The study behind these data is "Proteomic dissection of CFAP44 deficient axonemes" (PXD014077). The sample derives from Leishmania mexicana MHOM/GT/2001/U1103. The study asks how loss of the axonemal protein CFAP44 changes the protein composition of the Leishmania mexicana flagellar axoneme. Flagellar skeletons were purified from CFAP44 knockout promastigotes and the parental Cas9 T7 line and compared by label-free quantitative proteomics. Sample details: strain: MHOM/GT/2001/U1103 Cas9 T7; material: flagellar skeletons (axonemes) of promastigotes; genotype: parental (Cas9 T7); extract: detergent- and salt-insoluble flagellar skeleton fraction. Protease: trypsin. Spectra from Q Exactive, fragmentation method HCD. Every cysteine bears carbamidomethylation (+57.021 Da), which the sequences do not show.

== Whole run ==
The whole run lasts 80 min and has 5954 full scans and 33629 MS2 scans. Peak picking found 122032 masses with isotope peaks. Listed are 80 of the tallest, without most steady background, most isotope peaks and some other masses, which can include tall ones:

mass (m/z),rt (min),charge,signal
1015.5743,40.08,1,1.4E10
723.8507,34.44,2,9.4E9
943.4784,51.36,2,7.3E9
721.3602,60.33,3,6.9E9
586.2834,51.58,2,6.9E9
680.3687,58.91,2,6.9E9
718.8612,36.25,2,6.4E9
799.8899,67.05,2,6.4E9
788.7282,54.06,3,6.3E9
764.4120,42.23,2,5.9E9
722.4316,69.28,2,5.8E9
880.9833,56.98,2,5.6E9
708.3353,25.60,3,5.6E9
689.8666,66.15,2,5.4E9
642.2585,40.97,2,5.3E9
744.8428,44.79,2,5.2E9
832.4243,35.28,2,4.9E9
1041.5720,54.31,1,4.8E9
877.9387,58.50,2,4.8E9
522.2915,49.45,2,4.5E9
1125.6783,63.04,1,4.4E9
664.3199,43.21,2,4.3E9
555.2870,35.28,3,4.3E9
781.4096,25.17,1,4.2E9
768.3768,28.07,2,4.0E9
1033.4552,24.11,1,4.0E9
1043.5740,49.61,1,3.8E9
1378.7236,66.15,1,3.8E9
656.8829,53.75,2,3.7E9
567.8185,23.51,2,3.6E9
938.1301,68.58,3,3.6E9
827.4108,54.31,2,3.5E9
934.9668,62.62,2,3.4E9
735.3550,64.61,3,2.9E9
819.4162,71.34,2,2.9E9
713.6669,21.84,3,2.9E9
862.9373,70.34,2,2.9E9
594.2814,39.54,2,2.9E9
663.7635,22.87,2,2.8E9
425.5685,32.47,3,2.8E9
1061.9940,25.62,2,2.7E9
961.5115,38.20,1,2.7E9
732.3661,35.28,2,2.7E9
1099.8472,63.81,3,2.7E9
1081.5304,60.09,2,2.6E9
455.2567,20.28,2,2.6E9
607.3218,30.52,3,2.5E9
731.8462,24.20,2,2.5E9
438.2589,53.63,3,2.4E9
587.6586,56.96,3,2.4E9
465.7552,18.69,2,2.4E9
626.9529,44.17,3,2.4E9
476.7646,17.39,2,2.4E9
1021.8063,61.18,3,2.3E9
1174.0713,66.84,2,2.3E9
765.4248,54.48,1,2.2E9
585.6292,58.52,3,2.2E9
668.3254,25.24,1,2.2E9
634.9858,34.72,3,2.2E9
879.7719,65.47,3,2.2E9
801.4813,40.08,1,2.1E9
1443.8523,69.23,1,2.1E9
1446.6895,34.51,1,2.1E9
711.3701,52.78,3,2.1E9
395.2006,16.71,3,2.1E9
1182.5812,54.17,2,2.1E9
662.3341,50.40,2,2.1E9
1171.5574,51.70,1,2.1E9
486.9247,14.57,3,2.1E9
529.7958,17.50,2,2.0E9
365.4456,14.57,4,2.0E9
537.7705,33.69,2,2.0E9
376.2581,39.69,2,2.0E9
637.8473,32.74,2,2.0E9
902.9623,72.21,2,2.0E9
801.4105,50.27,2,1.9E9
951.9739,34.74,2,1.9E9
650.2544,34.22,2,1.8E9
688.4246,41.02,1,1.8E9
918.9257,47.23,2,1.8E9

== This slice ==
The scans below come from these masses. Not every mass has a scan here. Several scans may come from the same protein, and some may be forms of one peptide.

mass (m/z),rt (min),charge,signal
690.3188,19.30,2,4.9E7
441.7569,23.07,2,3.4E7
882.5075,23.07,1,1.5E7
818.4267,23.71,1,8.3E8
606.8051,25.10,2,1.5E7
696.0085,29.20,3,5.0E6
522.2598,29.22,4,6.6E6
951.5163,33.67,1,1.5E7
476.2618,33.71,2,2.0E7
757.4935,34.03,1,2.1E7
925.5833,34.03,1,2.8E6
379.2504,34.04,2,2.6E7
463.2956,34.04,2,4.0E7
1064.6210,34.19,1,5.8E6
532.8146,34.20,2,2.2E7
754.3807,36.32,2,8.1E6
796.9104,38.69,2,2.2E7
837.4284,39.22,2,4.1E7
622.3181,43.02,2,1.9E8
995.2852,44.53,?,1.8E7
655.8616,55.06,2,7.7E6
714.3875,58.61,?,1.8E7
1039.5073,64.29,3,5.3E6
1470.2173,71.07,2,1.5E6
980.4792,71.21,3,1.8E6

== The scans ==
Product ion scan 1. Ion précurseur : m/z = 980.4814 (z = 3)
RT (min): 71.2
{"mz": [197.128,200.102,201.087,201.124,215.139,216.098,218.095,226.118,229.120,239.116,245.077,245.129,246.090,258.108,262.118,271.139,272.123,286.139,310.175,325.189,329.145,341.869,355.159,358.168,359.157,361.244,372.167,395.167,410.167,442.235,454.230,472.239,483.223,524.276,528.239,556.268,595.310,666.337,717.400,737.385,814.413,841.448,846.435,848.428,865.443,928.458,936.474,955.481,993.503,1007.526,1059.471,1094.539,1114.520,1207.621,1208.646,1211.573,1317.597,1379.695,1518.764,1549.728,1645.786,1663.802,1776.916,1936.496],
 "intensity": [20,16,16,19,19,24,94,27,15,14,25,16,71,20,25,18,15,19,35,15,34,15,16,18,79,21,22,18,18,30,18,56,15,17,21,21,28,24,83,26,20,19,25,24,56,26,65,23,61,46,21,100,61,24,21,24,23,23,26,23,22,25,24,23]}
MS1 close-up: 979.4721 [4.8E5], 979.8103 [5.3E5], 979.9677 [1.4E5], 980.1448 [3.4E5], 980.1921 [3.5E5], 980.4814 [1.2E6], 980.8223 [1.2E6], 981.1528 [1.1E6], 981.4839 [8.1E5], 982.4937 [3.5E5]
Peptide: SAEALQQLNDASFNATAISAAQAAADVYK
Chance of being right: 0.99
From: Uncharacterized protein (LMXM_22_0300, E9AVL4)
Ions assigned: y2 = 310.175, y4 = 524.276, y5 = 595.310, y6 = 666.337, y7 = 737.385, y8 = 865.443, y9 = 936.474, y10 = 1007.526, y11 = 1094.539, y12 = 1207.621, y14 = 1379.695, b4 = 359.157, b5 = 472.239, b8 = 841.448, b9 = 955.481, y8-17 = 848.428, b5-18 = 454.230, b12-17 = 1211.573, int(AAD) = 258.108, int(AAQ) = 271.139, int(AEA) = 272.123, int(ADV) = 286.139, int(AAAD) = 329.145

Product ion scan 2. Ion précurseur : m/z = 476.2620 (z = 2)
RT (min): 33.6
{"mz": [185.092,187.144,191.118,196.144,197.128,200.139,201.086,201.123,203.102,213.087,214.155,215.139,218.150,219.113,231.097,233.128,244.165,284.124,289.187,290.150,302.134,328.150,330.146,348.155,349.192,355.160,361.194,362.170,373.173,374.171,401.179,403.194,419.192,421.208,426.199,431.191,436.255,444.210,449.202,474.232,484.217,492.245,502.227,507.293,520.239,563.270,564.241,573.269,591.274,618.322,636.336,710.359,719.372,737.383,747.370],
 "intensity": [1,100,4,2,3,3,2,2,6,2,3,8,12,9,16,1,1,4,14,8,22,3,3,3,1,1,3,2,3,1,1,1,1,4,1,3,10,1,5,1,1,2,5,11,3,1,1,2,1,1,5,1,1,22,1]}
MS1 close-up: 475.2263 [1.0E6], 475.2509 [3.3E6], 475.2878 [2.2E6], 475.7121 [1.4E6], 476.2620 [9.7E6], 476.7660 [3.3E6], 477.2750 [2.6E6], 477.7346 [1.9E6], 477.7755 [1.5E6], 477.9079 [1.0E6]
Peptide: TITEAFAAK
Chance of being right: 0.99
From: Uncharacterized protein (LMXM_22_0300, E9AVL4)
Ions assigned: y2 = 218.150, y3 = 289.187, y4 = 436.255, y5 = 507.293, y6 = 636.336, y7 = 737.383, b2 = 215.139, y2-18 = 200.139, y2-17 = 201.123, y6-18 = 618.322, y7-18 = 719.372, b2-18 = 197.128, a2 = 187.144, int(AF-28) = 191.118, int(EA) = 201.086, int(TE-28) = 203.102, int(TE-18) = 213.087, int(AF) = 219.113, int(TE) = 231.097, int(TEA-18) = 284.124, int(AFA) = 290.150, int(TEA) = 302.134, int(EAF-18) = 330.146, int(EAF) = 348.155, int(EAFA) = 419.192, int(TEAF) = 449.202

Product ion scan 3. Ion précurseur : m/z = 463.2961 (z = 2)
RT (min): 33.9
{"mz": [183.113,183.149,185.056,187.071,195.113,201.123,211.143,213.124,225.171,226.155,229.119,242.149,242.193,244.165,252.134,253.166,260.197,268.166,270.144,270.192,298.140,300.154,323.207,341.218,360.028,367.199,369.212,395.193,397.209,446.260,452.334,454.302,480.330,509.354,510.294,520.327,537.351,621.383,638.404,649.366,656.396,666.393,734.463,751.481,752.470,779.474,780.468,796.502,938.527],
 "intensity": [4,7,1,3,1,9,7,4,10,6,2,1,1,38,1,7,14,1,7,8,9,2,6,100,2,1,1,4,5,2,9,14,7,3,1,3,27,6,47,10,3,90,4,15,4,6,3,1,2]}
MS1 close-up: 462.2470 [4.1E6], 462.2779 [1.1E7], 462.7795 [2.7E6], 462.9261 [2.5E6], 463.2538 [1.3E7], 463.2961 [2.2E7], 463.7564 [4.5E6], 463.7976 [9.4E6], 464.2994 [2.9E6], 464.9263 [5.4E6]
Peptide: RLPLGEIK
Chance of being right: 0.99
From: Uncharacterized protein (LMXM_22_0300, E9AVL4)
Ions assigned: y2 = 260.197, y4 = 446.260, y6 = 656.396, b2 = 270.192, b4 = 480.330, b5 = 537.351, b6 = 666.393, b7 = 779.474, b2-17 = 253.166, b5-17 = 520.327, b6-17 = 649.366, a4 = 452.334, a5 = 509.354, a7 = 751.481, int(PLG) = 268.166, int(LGE) = 300.154, int(PLGE) = 397.209, int(PLGEI) = 510.294

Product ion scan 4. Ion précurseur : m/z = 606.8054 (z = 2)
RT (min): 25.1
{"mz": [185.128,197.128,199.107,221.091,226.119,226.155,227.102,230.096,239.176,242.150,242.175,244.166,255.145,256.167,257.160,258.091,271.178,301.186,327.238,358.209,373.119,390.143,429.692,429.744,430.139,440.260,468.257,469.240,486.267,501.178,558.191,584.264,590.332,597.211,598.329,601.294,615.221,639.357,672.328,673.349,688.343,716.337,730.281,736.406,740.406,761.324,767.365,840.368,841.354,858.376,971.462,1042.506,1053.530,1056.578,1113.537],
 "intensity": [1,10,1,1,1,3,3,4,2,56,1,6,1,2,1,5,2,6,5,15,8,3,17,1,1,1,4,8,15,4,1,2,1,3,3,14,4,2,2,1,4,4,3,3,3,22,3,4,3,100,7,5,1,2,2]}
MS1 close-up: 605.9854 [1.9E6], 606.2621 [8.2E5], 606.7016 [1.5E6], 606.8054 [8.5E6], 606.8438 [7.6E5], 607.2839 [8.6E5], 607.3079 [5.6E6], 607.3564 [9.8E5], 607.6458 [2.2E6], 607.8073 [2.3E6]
Peptide: VAALPCDQGGPK
Chance of being right: 0.99
From: Mitochondrial carrier protein (LMXM_29_2240, E9B0Z7)
Ions assigned: y2 = 244.166, y3 = 301.186, y4 = 358.209, y5 = 486.267, y6 = 601.294, y7 = 761.324, y8 = 858.376, y8^2 = 429.692, y9 = 971.462, y10 = 1042.506, y11 = 1113.537, b3 = 242.150, y2-18 = 226.155, y5-17 = 469.240, y6-17 = 584.264, y8-18 = 840.368, y8-17 = 841.354, int(AL) = 185.128, int(PC-28) = 230.096, int(AAL) = 256.167, int(PC) = 258.091, int(PCD) = 373.119, int(PCDQ) = 501.178, int(PCDQGG) = 615.221

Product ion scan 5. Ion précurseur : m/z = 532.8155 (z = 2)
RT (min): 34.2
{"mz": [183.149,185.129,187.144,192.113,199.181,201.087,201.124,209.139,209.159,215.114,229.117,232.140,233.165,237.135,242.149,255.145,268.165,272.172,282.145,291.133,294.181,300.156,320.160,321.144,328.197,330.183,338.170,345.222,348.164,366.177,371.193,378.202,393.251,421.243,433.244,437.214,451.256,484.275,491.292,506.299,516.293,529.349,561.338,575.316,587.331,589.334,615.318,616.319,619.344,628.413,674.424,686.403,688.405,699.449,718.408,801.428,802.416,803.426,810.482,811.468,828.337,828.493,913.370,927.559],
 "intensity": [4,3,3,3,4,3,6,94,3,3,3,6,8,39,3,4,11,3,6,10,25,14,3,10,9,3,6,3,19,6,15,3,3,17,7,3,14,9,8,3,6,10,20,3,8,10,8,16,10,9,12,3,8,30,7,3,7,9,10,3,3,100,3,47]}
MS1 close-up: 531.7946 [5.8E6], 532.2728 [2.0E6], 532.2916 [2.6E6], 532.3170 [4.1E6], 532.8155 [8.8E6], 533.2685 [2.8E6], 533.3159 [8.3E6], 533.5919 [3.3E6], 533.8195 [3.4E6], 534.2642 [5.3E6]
Peptide: HVEAVAIIGR
Chance of being right: 0.99
From: Uncharacterized protein (LMXM_22_0300, E9AVL4)
Ions assigned: y2 = 232.140, y3 = 345.222, y5 = 529.349, y6 = 628.413, y7 = 699.449, y8 = 828.493, y9 = 927.559, b2 = 237.135, b3 = 366.177, b4 = 437.214, y2-17 = 215.114, y3-17 = 328.197, y8-18 = 810.482, y8-17 = 811.468, b3-18 = 348.164, a2 = 209.139, int(AI) = 185.129, int(EA) = 201.087, int(VE-28) = 201.124, int(VE) = 229.117, int(AVA) = 242.149, int(VEA-18) = 282.145, int(VEA) = 300.156, int(EAVA) = 371.193

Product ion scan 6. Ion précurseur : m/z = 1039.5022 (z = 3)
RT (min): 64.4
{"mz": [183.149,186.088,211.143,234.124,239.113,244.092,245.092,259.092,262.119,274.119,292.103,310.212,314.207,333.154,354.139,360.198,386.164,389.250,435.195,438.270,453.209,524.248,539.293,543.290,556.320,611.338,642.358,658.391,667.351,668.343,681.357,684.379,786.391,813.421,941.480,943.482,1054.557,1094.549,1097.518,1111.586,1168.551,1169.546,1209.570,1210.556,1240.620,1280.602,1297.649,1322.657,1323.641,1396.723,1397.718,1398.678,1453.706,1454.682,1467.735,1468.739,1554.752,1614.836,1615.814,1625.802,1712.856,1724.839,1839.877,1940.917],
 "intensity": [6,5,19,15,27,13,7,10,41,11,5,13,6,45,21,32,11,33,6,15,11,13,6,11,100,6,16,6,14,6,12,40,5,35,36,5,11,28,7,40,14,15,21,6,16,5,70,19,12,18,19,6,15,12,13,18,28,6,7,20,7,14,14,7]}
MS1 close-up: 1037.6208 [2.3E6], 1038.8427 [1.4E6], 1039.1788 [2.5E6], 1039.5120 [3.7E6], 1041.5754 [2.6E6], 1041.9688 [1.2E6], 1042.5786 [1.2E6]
Peptide: NFAPIVQN(+0.98)ESAEEAFAVGEGIQEQPVGQR at M+1
Chance of being right: 0.60
Alternative assignments: NFAPIVQ(+0.98)NESAEEAFAVGEGIQEQPVGQR at M+1 (confidence 0.15); NFAPIVQNESAEEAFAVGEGIQEQPVGQR at M+2 (confidence 0.15)
From: Mitochondrial carrier protein (LMXM_29_2240, E9B0Z7)
Ions assigned, assuming the first: y3 = 360.198, y5 = 556.320, y6 = 684.379, y7 = 813.421, y8 = 941.480, y9 = 1054.557, y10 = 1111.586, y11 = 1240.620, y12 = 1297.649, y13 = 1396.723, y14 = 1467.735, y15 = 1614.836, b2 = 262.119, b3 = 333.154, b5 = 543.290, b6 = 642.358, y5-17 = 539.293, y6-17 = 667.351, y10-17 = 1094.549, y12-17 = 1280.602, b2-17 = 245.092, a2 = 234.124, int(PI-28) = 183.149, int(GQ) = 186.088, int(PI) = 211.143, int(QN(+0.98)) = 244.092, int(EE) = 259.092, int(PIV) = 310.212, int(QEQ) = 386.164, int(PIVQ) = 438.270, y13 isotope = 1397.718, y14 isotope = 1468.739

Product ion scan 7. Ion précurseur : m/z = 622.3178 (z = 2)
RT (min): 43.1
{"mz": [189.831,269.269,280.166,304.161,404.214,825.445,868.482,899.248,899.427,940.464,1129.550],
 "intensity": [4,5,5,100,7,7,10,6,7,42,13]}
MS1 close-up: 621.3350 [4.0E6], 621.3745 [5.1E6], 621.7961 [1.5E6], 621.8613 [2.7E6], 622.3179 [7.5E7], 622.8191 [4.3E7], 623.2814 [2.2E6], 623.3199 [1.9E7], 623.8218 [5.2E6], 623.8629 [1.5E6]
Peptide: no reliable match

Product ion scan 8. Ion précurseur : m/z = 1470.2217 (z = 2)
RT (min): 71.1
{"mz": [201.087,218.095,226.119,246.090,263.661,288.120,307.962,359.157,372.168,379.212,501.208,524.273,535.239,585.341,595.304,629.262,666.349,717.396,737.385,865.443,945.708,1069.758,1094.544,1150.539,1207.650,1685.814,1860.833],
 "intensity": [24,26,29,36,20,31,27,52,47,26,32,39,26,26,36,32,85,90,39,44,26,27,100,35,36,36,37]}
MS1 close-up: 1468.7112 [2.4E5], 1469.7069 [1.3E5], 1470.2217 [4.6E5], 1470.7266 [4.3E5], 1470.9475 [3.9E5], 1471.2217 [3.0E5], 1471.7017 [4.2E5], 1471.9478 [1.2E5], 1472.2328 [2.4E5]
Same neutral mass as scan 1, at another charge and at about the same time. Shared peaks include that scan's b4, y4, y5, y6, y7, y8 and y11.
Peptide: SAEALQQLNDASFNATAISAAQAAADVYK
Chance of being right: 0.90
From: Uncharacterized protein (LMXM_22_0300, E9AVL4)
Ions assigned: y4 = 524.273, y5 = 595.304, y6 = 666.349, y7 = 737.385, y8 = 865.443, y11 = 1094.544, b3 = 288.120, b4 = 359.157, int(AE) = 201.087

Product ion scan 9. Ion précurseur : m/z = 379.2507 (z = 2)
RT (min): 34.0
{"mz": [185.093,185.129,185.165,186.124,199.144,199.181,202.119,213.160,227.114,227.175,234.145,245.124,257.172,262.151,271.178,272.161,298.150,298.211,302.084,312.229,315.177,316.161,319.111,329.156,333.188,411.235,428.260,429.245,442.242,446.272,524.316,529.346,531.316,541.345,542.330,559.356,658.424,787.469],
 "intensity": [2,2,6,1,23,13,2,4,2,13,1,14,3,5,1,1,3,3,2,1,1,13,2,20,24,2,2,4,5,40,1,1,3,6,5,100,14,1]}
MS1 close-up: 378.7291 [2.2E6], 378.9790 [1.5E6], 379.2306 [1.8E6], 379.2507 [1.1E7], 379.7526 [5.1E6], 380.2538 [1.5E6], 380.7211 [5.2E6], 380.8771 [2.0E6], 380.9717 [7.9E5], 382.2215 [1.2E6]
Peptide: VVLLASR
Chance of being right: 0.99
From: Uncharacterized protein (LMXM_22_0300, E9AVL4)
Ions assigned: y2 = 262.151, y3 = 333.188, y4 = 446.272, y5 = 559.356, y6 = 658.424, b2 = 199.144, b3 = 312.229, y2-17 = 245.124, y3-18 = 315.177, y3-17 = 316.161, y4-18 = 428.260, y4-17 = 429.245, y5-18 = 541.345, y5-17 = 542.330, y5-18^2 = 271.178, int(LA) = 185.129, int(VL-28) = 185.165, int(LL-28) = 199.181, int(VL) = 213.160, int(LL) = 227.175, int(LAS) = 272.161, int(LLA) = 298.211

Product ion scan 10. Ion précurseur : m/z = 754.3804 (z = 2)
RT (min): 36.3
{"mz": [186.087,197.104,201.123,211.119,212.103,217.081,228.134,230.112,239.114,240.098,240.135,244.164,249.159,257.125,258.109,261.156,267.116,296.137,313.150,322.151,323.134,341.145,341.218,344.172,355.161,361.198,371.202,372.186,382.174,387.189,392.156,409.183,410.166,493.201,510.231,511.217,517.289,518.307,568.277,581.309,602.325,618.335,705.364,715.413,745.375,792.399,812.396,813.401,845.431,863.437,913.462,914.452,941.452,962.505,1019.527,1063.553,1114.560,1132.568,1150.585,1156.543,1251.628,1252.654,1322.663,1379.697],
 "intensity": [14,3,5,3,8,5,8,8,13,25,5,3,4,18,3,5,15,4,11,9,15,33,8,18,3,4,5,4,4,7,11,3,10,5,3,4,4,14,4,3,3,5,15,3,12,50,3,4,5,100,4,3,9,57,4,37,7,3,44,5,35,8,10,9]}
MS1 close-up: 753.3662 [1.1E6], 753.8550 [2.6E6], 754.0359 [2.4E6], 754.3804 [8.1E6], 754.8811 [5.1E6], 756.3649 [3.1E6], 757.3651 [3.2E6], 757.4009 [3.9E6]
Peptide: QGATSTVASSTGVWR
Chance of being right: 0.99
From: Uncharacterized protein (LMXM_08_29_0980, E9ALX4)
Ions assigned: y2 = 361.198, y4 = 517.289, y5 = 618.335, y6 = 705.364, y7 = 792.399, y8 = 863.437, y9 = 962.505, y10 = 1063.553, y11 = 1150.585, y12 = 1251.628, y13 = 1322.663, y14 = 1379.697, b2 = 186.087, b3 = 257.125, y2-17 = 344.172, y8-18 = 845.431, y11-18 = 1132.568, b3-18 = 239.114, b3-17 = 240.098, b4-17 = 341.145, p-18^2 = 745.375, int(TV) = 201.123, int(GAT-18) = 212.103, int(GAT) = 230.112

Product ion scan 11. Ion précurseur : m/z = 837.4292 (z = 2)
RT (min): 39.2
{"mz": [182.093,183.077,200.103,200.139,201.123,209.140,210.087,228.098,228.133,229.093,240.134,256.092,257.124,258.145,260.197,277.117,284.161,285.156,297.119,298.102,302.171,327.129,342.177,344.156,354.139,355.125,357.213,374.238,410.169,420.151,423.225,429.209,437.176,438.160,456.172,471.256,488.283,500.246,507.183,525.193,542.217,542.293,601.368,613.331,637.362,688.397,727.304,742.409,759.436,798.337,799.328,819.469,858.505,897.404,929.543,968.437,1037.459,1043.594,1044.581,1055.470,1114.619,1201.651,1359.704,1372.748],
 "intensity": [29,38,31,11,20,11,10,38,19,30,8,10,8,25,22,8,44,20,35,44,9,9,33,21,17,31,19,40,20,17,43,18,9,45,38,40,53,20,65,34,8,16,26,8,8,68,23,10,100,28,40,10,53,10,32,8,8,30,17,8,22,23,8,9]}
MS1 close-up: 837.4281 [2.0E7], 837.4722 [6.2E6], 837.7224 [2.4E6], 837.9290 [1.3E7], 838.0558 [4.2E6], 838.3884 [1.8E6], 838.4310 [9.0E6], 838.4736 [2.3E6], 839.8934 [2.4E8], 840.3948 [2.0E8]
Peptide: QADGTSANAVASLNNIK
Chance of being right: 0.99
From: Uncharacterized protein (LMXM_22_0300, E9AVL4)
Ions assigned: y2 = 260.197, y3 = 374.238, y4 = 488.283, y5 = 601.368, y6 = 688.397, y7 = 759.436, y8 = 858.505, y9 = 929.543, y10 = 1043.594, y11 = 1114.619, y12 = 1201.651, b2 = 200.103, y3-17 = 357.213, y4-17 = 471.256, y7-17 = 742.409, b2-18 = 182.093, b2-17 = 183.077, b3-18 = 297.119, b3-17 = 298.102, b4-18 = 354.139, b4-17 = 355.125, b5-17 = 456.172, b6-18 = 542.217, b8-18 = 727.304, b9-18 = 798.337, b9-17 = 799.328, b10-18 = 897.404, b11-18 = 968.437, b12-18 = 1055.470, int(LN-28) = 200.139, int(SL) = 201.123, int(LN) = 228.133, int(NN) = 229.093, int(VAS-18) = 240.134, int(ANA) = 257.124, int(VAS) = 258.145, int(NAV) = 285.156, int(LNN) = 342.177, int(SANA) = 344.156, int(SLNN) = 429.209

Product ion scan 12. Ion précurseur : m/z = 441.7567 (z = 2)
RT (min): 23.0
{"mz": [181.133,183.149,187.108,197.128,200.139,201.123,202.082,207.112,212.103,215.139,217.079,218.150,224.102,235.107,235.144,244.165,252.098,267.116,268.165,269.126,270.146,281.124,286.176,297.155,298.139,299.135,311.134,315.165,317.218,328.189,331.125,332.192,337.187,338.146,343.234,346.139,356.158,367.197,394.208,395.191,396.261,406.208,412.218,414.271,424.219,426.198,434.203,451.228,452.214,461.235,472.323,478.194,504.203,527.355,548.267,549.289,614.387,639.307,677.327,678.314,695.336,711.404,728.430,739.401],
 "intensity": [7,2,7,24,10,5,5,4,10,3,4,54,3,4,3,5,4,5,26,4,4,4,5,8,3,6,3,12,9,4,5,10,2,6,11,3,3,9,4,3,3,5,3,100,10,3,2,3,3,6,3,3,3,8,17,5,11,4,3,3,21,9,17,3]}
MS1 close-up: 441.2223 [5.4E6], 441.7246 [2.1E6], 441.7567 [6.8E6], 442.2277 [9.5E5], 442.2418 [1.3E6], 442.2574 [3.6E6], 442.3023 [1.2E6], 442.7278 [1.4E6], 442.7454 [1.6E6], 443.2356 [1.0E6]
Peptide: GPNSIPVAK
Chance of being right: 0.99
From: Uncharacterized protein (LMXM_22_0300, E9AVL4)
Ions assigned: y2 = 218.150, y3 = 317.218, y4 = 414.271, y5 = 527.355, y6 = 614.387, y7 = 728.430, b3 = 269.126, b4 = 356.158, y2-18 = 200.139, y2-17 = 201.123, y4-18 = 396.261, y7-17 = 711.404, b3-17 = 252.098, b4-18 = 338.146, b5-18 = 451.228, b5-17 = 452.214, int(PV) = 197.128, int(NS) = 202.082, int(PN) = 212.103, int(PVA) = 268.165, int(PNS-18) = 281.124, int(NSI-18) = 297.155, int(PNS) = 299.135, int(NSI) = 315.165, int(PNSI) = 412.218

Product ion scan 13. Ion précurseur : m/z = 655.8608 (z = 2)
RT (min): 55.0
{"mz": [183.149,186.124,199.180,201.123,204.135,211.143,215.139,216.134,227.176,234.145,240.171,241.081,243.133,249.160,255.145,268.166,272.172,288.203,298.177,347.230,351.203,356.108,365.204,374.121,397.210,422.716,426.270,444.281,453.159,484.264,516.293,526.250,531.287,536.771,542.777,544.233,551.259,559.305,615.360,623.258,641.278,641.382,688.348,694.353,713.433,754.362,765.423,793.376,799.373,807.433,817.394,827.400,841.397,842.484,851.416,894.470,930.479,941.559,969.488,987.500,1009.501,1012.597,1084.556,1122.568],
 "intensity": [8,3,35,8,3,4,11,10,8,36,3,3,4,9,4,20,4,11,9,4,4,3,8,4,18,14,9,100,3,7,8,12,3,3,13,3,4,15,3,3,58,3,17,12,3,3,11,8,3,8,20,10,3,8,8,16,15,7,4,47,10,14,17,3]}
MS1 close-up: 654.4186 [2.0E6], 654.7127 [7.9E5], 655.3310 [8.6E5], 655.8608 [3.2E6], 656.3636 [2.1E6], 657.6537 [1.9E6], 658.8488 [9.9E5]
Peptide: LLPGLEEDPLSK
Chance of being right: 0.90
From: Mitochondrial carrier protein (LMXM_29_2240, E9B0Z7)
Ions assigned: y2 = 234.145, y3 = 347.230, y4 = 444.281, y5 = 559.305, y6 = 688.348, y7 = 817.394, y8 = 930.479, y9 = 987.500, y10 = 1084.556, y10^2 = 542.777, b2 = 227.176, y2-18 = 216.134, y4-18 = 426.270, y9-18 = 969.488, a2 = 199.180, int(LP-28) = 183.149, int(LS) = 201.123, int(LP) = 211.143, int(LE-28) = 215.139, int(LE) = 243.133, int(LPG) = 268.166, int(PLS) = 298.177, int(EED-18) = 356.108, int(EED) = 374.121, int(PGLE) = 397.210, int(PGLEE) = 526.250, int(PGLEED) = 641.278

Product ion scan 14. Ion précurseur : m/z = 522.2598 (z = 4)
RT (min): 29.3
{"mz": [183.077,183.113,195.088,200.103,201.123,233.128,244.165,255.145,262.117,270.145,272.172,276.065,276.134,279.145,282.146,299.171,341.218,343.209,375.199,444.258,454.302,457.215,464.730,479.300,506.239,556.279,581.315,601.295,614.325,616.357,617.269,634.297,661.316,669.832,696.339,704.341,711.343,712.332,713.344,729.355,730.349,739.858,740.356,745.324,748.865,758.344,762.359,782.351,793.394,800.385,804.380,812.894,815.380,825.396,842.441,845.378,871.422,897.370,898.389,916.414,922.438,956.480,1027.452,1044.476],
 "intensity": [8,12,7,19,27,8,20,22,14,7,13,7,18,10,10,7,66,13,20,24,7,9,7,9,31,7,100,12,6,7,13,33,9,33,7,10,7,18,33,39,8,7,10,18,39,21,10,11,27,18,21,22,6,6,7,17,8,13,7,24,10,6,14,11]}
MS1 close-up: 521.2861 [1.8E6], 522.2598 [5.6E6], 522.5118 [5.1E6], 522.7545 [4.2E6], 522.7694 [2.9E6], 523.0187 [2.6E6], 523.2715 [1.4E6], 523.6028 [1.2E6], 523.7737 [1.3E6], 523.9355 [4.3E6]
Peptide: TVGGFQASPYREPDHTAPR
Chance of being right: 0.99
From: Uncharacterized protein (LMXM_08_29_0980, E9ALX4)
Ions assigned: y2 = 272.172, y3 = 343.209, y4 = 444.258, y5 = 581.315, y6 = 696.339, y7 = 793.394, y8 = 922.438, y11^2 = 669.832, y12^2 = 713.344, y13^2 = 748.865, y14^2 = 812.894, b2 = 201.123, y2-17 = 255.145, y11-17^2 = 661.316, y12-18^2 = 704.341, y13-18^2 = 739.858, y13-17^2 = 740.356, y14-17^2 = 804.380, b2-18 = 183.113, b8-18 = 730.349, int(QA) = 200.103, int(GGF) = 262.117, int(TAP) = 270.145, int(FQ) = 276.134, int(PYREPD) = 758.344

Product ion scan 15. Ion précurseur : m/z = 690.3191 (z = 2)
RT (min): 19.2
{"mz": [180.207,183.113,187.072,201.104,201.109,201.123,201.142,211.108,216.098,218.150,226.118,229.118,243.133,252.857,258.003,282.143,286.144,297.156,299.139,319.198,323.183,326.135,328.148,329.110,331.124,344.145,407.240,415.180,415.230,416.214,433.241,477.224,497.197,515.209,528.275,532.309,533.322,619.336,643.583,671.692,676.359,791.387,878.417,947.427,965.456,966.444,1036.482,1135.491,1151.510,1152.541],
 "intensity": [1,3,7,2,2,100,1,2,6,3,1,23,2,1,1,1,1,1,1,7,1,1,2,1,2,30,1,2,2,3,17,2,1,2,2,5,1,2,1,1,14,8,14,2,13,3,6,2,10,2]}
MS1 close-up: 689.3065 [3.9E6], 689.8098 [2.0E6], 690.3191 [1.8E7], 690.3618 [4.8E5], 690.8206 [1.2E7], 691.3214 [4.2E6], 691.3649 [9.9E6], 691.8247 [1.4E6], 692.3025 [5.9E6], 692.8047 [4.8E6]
Peptide: DIDASSDGSVNTAK
Chance of being right: 0.99
From: Uncharacterized protein (LMXM_22_0300, E9AVL4)
Ions assigned: y2 = 218.150, y3 = 319.198, y4 = 433.241, y5 = 532.309, y6 = 619.336, y7 = 676.359, y8 = 791.387, y9 = 878.417, y10 = 965.456, y11 = 1036.482, y12 = 1151.510, b2 = 229.118, b3 = 344.145, b4 = 415.180, y4-18 = 415.230, y4-17 = 416.214, y10-18 = 947.427, b2-18 = 211.108, b3-18 = 326.135, a2 = 201.123, int(DA) = 187.072, int(NT) = 216.098

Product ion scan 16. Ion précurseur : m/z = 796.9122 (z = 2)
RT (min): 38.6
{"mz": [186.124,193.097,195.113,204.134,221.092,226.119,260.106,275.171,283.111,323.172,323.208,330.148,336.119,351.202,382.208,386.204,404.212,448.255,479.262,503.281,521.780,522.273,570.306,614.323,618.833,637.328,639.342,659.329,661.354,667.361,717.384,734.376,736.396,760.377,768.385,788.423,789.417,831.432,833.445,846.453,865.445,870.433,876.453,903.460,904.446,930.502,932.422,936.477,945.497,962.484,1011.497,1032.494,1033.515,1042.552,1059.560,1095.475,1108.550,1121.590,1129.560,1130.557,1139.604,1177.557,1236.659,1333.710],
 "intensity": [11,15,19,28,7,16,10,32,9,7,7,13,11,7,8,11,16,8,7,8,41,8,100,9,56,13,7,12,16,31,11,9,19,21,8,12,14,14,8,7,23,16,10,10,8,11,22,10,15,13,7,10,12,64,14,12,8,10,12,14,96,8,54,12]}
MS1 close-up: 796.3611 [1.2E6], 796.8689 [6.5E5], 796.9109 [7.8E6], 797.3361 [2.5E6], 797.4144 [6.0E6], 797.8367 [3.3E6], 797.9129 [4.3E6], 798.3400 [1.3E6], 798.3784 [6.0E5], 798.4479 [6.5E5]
Peptide: GAMPPPPGVQSAVEAGK
Chance of being right: 0.99
From: Uncharacterized protein (LMXM_22_0300, E9AVL4)
Ions assigned: y2 = 204.134, y3 = 275.171, y4 = 404.212, y5 = 503.281, y7 = 661.354, y8 = 789.417, y10 = 945.497, y11 = 1042.552, y11^2 = 521.780, y12 = 1139.604, y12^2 = 570.306, y13 = 1236.659, y13^2 = 618.833, y14 = 1333.710, y14^2 = 667.361, b3 = 260.106, y2-18 = 186.124, y4-18 = 386.204, y12-18 = 1121.590, int(PP) = 195.113, int(PPGV) = 351.202, int(PGVQ) = 382.208, int(PPPGV) = 448.255, int(PPGVQ) = 479.262

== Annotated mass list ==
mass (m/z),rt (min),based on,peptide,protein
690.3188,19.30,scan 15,DIDASSDGSVNTAK,Uncharacterized protein (E9AVL4)
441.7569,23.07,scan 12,GPNSIPVAK,Uncharacterized protein (E9AVL4)
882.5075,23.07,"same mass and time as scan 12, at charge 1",GPNSIPVAK,Uncharacterized protein (E9AVL4)
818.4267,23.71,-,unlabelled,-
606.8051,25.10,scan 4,VAALPCDQGGPK,Mitochondrial carrier protein (E9B0Z7)
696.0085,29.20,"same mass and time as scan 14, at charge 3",TVGGFQASPYREPDHTAPR,Uncharacterized protein (E9ALX4)
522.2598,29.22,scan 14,TVGGFQASPYREPDHTAPR,Uncharacterized protein (E9ALX4)
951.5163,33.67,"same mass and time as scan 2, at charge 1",TITEAFAAK,Uncharacterized protein (E9AVL4)
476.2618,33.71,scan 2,TITEAFAAK,Uncharacterized protein (E9AVL4)
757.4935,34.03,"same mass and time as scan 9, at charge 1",VVLLASR,Uncharacterized protein (E9AVL4)
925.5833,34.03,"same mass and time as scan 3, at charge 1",RLPLGEIK,Uncharacterized protein (E9AVL4)
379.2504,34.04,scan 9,VVLLASR,Uncharacterized protein (E9AVL4)
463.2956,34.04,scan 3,RLPLGEIK,Uncharacterized protein (E9AVL4)
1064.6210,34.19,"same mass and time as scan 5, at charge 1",HVEAVAIIGR,Uncharacterized protein (E9AVL4)
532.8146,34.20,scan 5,HVEAVAIIGR,Uncharacterized protein (E9AVL4)
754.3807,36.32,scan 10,QGATSTVASSTGVWR,Uncharacterized protein (E9ALX4)
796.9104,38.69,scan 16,GAMPPPPGVQSAVEAGK,Uncharacterized protein (E9AVL4)
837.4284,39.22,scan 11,QADGTSANAVASLNNIK,Uncharacterized protein (E9AVL4)
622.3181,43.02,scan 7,unlabelled,-
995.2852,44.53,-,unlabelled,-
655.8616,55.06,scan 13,LLPGLEEDPLSK,Mitochondrial carrier protein (E9B0Z7)
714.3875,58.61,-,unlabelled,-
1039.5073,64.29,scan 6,NFAPIVQN(+0.98)ESAEEAFAVGEGIQEQPVGQR at M+1 (uncertain),Mitochondrial carrier protein (E9B0Z7)
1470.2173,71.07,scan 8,SAEALQQLNDASFNATAISAAQAAADVYK,Uncharacterized protein (E9AVL4)
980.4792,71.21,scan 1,SAEALQQLNDASFNATAISAAQAAADVYK,Uncharacterized protein (E9AVL4)

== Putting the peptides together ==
- Scans 1, 2, 3, 5, 8, 9, 11, 12, 15 and 16: 9 peptides of Uncharacterized protein (LMXM_22_0300, E9AVL4). These scans cover residues 311-320, 343-363, 415-443, 457-490, 496-504 and 512-528 of its 562 residues.
- Scans 4, 6 and 13: 3 peptides of Mitochondrial carrier protein (LMXM_29_2240, E9B0Z7). These scans cover residues 48-59, 86-97 and 179-207 of its 306 residues.
- Scans 10 and 14: 2 peptides of Uncharacterized protein (LMXM_08_29_0980, E9ALX4). These scans cover residues 285-303 and 309-323 of its 547 residues.